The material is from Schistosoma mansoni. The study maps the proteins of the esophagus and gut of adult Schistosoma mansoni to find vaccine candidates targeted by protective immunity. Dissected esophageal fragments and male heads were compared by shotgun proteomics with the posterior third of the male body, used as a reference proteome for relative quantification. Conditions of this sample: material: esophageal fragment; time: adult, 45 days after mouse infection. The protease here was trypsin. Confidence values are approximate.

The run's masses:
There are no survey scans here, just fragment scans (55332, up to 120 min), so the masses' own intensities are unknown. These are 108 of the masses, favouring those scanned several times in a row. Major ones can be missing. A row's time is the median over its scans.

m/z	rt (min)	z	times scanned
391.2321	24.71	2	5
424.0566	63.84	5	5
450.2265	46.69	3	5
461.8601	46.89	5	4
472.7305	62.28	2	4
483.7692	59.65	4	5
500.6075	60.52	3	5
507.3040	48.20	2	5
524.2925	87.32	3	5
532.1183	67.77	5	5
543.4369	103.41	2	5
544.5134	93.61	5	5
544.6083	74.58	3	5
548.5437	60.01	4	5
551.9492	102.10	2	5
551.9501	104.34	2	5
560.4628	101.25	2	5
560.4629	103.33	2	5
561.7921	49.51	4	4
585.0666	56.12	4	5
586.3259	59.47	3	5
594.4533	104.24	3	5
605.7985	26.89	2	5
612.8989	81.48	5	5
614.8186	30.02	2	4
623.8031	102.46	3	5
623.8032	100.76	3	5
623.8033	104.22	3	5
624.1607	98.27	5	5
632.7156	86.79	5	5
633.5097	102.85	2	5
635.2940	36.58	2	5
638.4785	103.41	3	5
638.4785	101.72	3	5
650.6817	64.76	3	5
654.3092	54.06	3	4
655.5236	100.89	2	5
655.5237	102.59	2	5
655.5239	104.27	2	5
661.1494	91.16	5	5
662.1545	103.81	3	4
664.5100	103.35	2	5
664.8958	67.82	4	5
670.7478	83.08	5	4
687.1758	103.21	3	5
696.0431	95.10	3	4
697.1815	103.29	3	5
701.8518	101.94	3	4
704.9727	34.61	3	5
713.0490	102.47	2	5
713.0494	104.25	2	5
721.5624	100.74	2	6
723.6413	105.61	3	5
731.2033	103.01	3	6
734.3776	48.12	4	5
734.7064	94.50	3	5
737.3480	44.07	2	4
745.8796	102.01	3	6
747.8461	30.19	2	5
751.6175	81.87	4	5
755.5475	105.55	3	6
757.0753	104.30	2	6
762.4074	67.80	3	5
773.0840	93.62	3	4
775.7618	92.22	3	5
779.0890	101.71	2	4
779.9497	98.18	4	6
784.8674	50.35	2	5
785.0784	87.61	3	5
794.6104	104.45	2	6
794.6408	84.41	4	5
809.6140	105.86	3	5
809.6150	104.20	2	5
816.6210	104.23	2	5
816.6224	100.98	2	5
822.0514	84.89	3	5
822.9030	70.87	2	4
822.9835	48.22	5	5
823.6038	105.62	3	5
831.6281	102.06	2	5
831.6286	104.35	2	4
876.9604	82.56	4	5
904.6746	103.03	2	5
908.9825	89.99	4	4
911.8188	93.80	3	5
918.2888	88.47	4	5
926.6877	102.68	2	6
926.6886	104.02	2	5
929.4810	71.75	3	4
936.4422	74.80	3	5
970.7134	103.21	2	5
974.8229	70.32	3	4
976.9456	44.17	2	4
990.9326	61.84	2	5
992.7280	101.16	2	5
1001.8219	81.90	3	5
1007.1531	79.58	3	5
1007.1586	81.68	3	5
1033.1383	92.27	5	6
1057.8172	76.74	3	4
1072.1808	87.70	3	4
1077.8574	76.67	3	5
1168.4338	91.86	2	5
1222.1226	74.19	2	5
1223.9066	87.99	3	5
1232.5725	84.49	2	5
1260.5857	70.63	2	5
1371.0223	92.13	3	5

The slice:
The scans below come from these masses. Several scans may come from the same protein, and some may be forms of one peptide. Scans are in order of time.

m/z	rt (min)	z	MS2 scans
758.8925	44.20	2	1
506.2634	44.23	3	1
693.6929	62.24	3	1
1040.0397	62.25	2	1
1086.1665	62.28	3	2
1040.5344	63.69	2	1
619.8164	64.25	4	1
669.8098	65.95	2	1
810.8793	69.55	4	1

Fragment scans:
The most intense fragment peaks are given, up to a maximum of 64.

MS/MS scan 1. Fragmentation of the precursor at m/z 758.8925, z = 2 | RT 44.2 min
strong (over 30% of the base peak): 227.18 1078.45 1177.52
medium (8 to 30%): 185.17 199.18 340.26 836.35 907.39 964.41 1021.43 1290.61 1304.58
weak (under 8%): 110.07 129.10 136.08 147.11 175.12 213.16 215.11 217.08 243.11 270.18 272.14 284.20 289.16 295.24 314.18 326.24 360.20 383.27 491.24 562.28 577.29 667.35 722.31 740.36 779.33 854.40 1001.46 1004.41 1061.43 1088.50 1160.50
Assigned peaks:
- 175.12: y1
- 185.17: int IV-CO
- 199.18: a2
- 213.16: int IV
- 227.18: b2
- 243.11: int GGGA
- 270.18: int IVG
- 272.14: y2-NH3
- 289.16: y2
- 326.24: int LIV
- 340.26: b3
- 360.20: y3
- 383.27: int LIVG
- 491.24: y4
- 562.28: y5
- 722.31: y6
- 779.33: y7
- 836.35: y8
- 907.39: y9
- 964.41: y10
- 1004.41: y11-NH3
- 1021.43: y11
- 1061.43: y12-NH3
- 1078.45: y12
- 1160.50: y13-NH3
- 1177.52: y13
- 1290.61: y14
Match: ILIVGGGAGGC[Carbamidomethyl]AMANR
ID confidence: confident, 99%
Other possibilities: none found

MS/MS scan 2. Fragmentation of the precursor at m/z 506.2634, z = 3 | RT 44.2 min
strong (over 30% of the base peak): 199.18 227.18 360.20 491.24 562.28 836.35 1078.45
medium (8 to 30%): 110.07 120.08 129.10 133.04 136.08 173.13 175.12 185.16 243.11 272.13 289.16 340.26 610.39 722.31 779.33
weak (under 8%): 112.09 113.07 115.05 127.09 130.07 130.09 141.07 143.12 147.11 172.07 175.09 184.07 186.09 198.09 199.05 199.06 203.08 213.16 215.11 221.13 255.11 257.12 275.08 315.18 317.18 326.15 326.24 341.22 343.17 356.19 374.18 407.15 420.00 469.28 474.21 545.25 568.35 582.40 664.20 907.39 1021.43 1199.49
Same neutral mass as scan 1, at another charge and at about the same time. The peaks in common include that scan's y4, y5, y6, y7, y8, y9, y11 and y12.
Assigned peaks:
- 112.09: R-NH3 immonium
- 115.05: int GG
- 133.04: C(cam) immonium
- 172.07: int GGG
- 175.09: int AM-CO
- 175.12: y1
- 185.16: int IV-CO
- 186.09: int AN
- 199.18: a2
- 203.08: int AM
- 213.16: int IV
- 227.18: b2
- 243.11: int GGGA
- 272.13: y2-NH3
- 275.08: int GGC[Carbamidomethyl]
- 289.16: y2
- 326.24: int LIV
- 340.26: b3
- 343.17: y3-NH3
- 360.20: y3
- 474.21: y4-NH3
- 491.24: y4
- 545.25: y5-NH3
- 562.28: y5
- 582.40: a7
- 610.39: b7
- 722.31: y6
- 779.33: y7
- 836.35: y8
- 907.39: y9
- 1021.43: y11
- 1078.45: y12
Match: ILIVGGGAGGC[Carbamidomethyl]AMANR
ID confidence: confident, 99%
Other possibilities: none found

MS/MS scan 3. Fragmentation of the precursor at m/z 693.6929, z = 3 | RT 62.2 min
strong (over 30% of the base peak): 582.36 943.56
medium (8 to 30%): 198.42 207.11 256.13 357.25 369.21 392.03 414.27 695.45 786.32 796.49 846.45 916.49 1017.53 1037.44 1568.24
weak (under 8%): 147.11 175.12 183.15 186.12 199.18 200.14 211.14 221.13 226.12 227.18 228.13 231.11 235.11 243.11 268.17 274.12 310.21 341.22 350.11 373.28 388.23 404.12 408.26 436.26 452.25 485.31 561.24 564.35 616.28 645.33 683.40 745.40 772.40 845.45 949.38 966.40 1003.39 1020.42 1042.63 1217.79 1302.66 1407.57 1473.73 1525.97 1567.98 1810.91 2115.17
Assigned peaks:
- 147.11: y1
- 183.15: int LP-CO
- 207.11: a2
- 211.14: int LP
- 226.12: int PAG
- 235.11: b2
- 243.11: int QN
- 268.17: int GPI
- 357.25: y3
- 414.27: y4
- 436.26: int PAGPI
- 485.31: y5
- 582.36: y6
- 695.45: y7
- 796.49: y8
- 943.56: y9
- 949.38: b9-NH3
- 966.40: b9
- 1020.42: b10-NH3
- 1037.44: b10
- 1042.63: y10
Match: AYQNFNGGNAVFTLPAGPIK
ID confidence: confident, 99%
Other possibilities: none found

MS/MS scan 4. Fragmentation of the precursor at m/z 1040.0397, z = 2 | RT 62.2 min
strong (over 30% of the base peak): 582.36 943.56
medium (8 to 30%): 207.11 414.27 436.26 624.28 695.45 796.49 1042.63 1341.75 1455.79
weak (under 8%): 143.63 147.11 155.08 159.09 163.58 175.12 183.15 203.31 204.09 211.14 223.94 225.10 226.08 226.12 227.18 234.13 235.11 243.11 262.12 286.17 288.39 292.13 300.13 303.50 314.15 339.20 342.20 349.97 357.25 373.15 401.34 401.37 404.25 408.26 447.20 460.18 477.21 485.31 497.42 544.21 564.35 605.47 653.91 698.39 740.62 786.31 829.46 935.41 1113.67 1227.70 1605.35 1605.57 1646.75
Same neutral mass as scan 3, at another charge and at about the same time. Shared peaks include scan 3's y3, y4, y5, y6, y7, y8, y9 and y10.
Assigned peaks:
- 147.11: y1
- 155.08: int GP
- 183.15: int LP-CO
- 207.11: a2
- 211.14: int LP
- 226.12: int PAG
- 234.13: int NF-CO
- 235.11: b2
- 243.11: int QN
- 262.12: int NF
- 292.13: int YQ
- 300.13: int GGNA
- 339.20: int LPAG
- 357.25: y3
- 414.27: y4
- 436.26: int PAGPI
- 460.18: b4-NH3
- 477.21: b4
- 485.31: y5
- 582.36: y6
- 624.28: b5
- 695.45: y7
- 796.49: y8
- 943.56: y9
- 1042.63: y10
- 1113.67: y11
- 1227.70: y12
- 1341.75: y14
- 1455.79: y15
Match: AYQNFNGGNAVFTLPAGPIK
ID confidence: confident, 99%
Other possibilities: none found

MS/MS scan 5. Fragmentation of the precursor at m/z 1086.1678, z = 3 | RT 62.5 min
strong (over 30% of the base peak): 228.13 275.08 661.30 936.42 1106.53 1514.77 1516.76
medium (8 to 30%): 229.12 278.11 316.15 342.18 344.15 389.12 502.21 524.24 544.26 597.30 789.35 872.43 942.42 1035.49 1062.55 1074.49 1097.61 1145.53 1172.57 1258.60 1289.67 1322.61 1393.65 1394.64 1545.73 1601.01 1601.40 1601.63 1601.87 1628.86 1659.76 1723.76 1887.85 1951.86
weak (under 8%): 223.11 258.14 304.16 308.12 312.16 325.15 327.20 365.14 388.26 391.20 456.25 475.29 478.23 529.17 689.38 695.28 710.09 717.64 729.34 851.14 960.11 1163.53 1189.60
Assigned peaks:
- 228.13: b2
- 325.15: b3-NH3
- 327.20: int NLV
- 342.18: b3
- 344.15: int EVD
- 365.14: int SYN
- 389.12: int NC[Carbamidomethyl]N
- 391.20: int YNL
- 456.25: int NLVE
- 478.23: int NLSY
- 502.21: b4
- 524.24: y4
- 597.30: y5-CH4SO
- 661.30: y5
- 729.34: b6
- 789.35: y6
- 872.43: y7-CH4SO
- 936.42: y7
- 1035.49: y8
- 1106.53: y9
- 1322.61: y11
- 1393.65: y12
- 1659.76: y15-CH4SO
- 1723.76: y15
- 1951.86: y17
Match: NINC[Carbamidomethyl]NLSYNLVEVDSQASEAVFQHM[Oxidation]ETK
ID confidence: confident, 99%
Other possibilities: none found

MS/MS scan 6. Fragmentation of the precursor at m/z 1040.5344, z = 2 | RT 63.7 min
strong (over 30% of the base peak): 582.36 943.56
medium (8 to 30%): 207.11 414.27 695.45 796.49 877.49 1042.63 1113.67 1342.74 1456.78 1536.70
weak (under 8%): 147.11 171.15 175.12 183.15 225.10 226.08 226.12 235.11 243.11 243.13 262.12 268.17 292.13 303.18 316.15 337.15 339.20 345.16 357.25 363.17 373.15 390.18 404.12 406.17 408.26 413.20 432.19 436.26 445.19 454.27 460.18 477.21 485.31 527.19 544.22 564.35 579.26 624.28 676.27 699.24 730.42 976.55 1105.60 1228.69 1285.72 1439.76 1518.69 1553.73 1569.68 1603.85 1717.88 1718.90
Against scan 4, the neutral mass is about 0.99 Da heavier. The peaks in common include that scan's y4, y5, y6, y7, y8, y9, y10 and y11. Moved by the same mass: that scan's y12 to 1228.69, y14 to 1342.74, y15 to 1456.78.
Assigned peaks:
- 147.11: y1
- 207.11: a2
- 226.12: int PAG
- 235.11: b2
- 243.11: int QN
- 262.12: int NF
- 268.17: int GPI
- 292.13: int YQ
- 339.20: int LPAG
- 345.16: b3-H2O
- 357.25: y3
- 363.17: b3
- 390.18: int QNF
- 406.17: int YQN
- 414.27: y4
- 436.26: int PAGPI
- 460.18: b4-NH3
- 477.21: b4
- 485.31: y5
- 582.36: y6
- 624.28: b5
- 695.45: y7
- 796.49: y8
- 943.56: y9
- 1042.63: y10
- 1113.67: y11
- 1228.69: y12
- 1285.72: y13
- 1342.74: y14
- 1439.76: y15-NH3
- 1456.78: y15
- 1603.85: y16
- 1717.88: y17
Match: AYQNFNGGN[Deamidated]AVFTLPAGPIK
ID confidence: confident, 99%
Other possibilities: none found

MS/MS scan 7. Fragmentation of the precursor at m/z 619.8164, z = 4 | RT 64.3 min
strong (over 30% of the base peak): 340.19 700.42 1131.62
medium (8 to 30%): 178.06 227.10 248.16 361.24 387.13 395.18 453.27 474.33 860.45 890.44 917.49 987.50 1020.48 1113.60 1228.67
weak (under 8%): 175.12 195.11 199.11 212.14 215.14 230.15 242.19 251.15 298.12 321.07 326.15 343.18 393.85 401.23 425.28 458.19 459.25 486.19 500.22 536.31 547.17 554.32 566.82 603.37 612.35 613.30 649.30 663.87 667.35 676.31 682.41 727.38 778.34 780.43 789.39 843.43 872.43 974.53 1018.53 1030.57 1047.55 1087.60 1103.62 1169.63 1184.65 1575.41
Assigned peaks:
- 195.11: int PP
- 199.11: int TP
- 215.14: int IT
- 227.10: int PE
- 230.15: y2-H2O
- 242.19: b2
- 248.16: y2
- 251.15: int LH
- 321.07: int C[Carbamidomethyl]C[Carbamidomethyl]
- 326.15: int PPM
- 340.19: int PEI
- 361.24: y3
- 387.13: int C[Carbamidomethyl]PE
- 453.27: int PEIL
- 459.25: b7 2+
- 474.33: y4
- 486.19: int PPMC[Carbamidomethyl]
- 500.22: int C[Carbamidomethyl]PEI
- 547.17: int C[Carbamidomethyl]C[Carbamidomethyl]PE
- 554.32: int PEILT
- 603.37: y5
- 667.35: b5
- 682.41: y6-H2O
- 700.42: y6
- 780.43: b6
- 843.43: y7-NH3
- 860.45: y7
- 917.49: b7
- 1020.48: y8
- 1030.57: b8
- 1103.62: a9
- 1113.60: b9-H2O
- 1131.62: b9
- 1228.67: b10
Match: IKYDFLHITPPMC[Carbamidomethyl]C[Carbamidomethyl]PEILTK
ID confidence: confident, 99%
Other possibilities: none found

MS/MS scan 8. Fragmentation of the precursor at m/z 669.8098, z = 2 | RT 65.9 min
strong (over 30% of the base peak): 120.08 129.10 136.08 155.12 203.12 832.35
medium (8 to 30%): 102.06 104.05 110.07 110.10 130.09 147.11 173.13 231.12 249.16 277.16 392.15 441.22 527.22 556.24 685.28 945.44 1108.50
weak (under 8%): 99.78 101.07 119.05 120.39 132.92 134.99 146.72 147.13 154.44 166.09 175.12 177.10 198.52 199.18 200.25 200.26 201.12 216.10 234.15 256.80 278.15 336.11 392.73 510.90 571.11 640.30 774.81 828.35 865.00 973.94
Assigned peaks:
- 102.06: E immonium
- 104.05: M immonium
- 120.08: F immonium
- 129.10: y1-H2O
- 130.09: y1-NH3
- 136.08: Y immonium
- 147.11: y1
- 203.12: a2
- 231.12: b2
- 249.16: int YL-CO
- 277.16: int YL
- 278.15: y2
- 392.15: int FED
- 441.22: y3
- 556.24: y4
- 685.28: y5
- 832.35: y6
- 945.44: y7
- 1108.50: y8
Match: VMYLFEDYMK
ID confidence: confident, 99%
Other possibilities: none found

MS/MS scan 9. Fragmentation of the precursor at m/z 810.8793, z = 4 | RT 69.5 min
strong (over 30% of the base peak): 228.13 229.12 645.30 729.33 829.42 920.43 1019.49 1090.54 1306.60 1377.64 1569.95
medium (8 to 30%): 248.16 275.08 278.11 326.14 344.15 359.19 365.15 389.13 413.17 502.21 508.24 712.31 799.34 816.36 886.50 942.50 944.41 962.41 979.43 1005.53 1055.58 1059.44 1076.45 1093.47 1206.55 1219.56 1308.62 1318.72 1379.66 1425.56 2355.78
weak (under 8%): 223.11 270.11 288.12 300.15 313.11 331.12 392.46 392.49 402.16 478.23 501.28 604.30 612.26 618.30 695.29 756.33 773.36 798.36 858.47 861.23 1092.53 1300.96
Compared with scan 5, this peptide measures about 15.99 Da lighter. Shared peaks include that scan's b2, b4 and b6. Moved by the same mass: that scan's y4 to 508.24, y5 to 645.30, y6 to 773.36, y7 to 920.43, y8 to 1019.49.
Assigned peaks:
- 228.13: b2
- 229.12: int VE
- 248.16: y2
- 270.11: int ASE-H2O
- 275.08: int NC[Carbamidomethyl]
- 278.11: int YN
- 288.12: int ASE
- 300.15: int EAV
- 313.11: int DSQ-H2O
- 326.14: int EVD-H2O
- 331.12: int DSQ
- 344.15: int EVD
- 359.19: y3-H2O
- 365.15: int SYN
- 389.13: int NC[Carbamidomethyl]N
- 402.16: int DSQA
- 478.23: int NLSY
- 502.21: b4
- 508.24: y4
- 645.30: y5
- 712.31: b6-NH3
- 729.33: b6
- 756.33: y6-NH3
- 773.36: y6
- 798.36: b7-H2O
- 799.34: b7-NH3
- 816.36: b7
- 920.43: y7
- 962.41: b8-NH3
- 979.43: b8
- 1019.49: y8
- 1076.45: b9-NH3
- 1090.54: y9
- 1093.47: b9
- 1206.55: b10
- 1219.56: y10
- 1306.60: y11
- 1377.64: y12
Match: NINC[Carbamidomethyl]NLSYNLVEVDSQASEAVFQHMETK
ID confidence: confident, 99%
Other possibilities: none found

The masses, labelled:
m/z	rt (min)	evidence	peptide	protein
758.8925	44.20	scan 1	ILIVGGGAGGC[Carbamidomethyl]AMANR	Sulfide:quinone oxidoreductase, mitochondrial (A0A3Q0KGN3)
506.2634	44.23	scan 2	ILIVGGGAGGC[Carbamidomethyl]AMANR	Sulfide:quinone oxidoreductase, mitochondrial (A0A3Q0KGN3)
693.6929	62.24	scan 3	AYQNFNGGNAVFTLPAGPIK	Sulfide:quinone oxidoreductase, mitochondrial (A0A3Q0KGN3)
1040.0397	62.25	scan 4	AYQNFNGGNAVFTLPAGPIK	Sulfide:quinone oxidoreductase, mitochondrial (A0A3Q0KGN3)
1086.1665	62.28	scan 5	NINC[Carbamidomethyl]NLSYNLVEVDSQASEAVFQHM[Oxidation]ETK	Sulfide:quinone oxidoreductase, mitochondrial (A0A3Q0KGN3)
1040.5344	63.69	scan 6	AYQNFNGGN[Deamidated]AVFTLPAGPIK	Sulfide:quinone oxidoreductase, mitochondrial (A0A3Q0KGN3)
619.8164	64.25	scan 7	IKYDFLHITPPMC[Carbamidomethyl]C[Carbamidomethyl]PEILTK	Sulfide:quinone oxidoreductase, mitochondrial (A0A3Q0KGN3)
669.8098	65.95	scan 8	VMYLFEDYMK	Sulfide:quinone oxidoreductase, mitochondrial (A0A3Q0KGN3)
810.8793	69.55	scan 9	NINC[Carbamidomethyl]NLSYNLVEVDSQASEAVFQHMETK	Sulfide:quinone oxidoreductase, mitochondrial (A0A3Q0KGN3)

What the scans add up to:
- Scans 1, 2, 3, 4, 5, 6, 7, 8 and 9: 5 peptides of Sulfide:quinone oxidoreductase, mitochondrial (A0A3Q0KGN3). These scans cover residues 52-67, 215-234, 242-251, 288-315 and 320-339 of its 494 residues.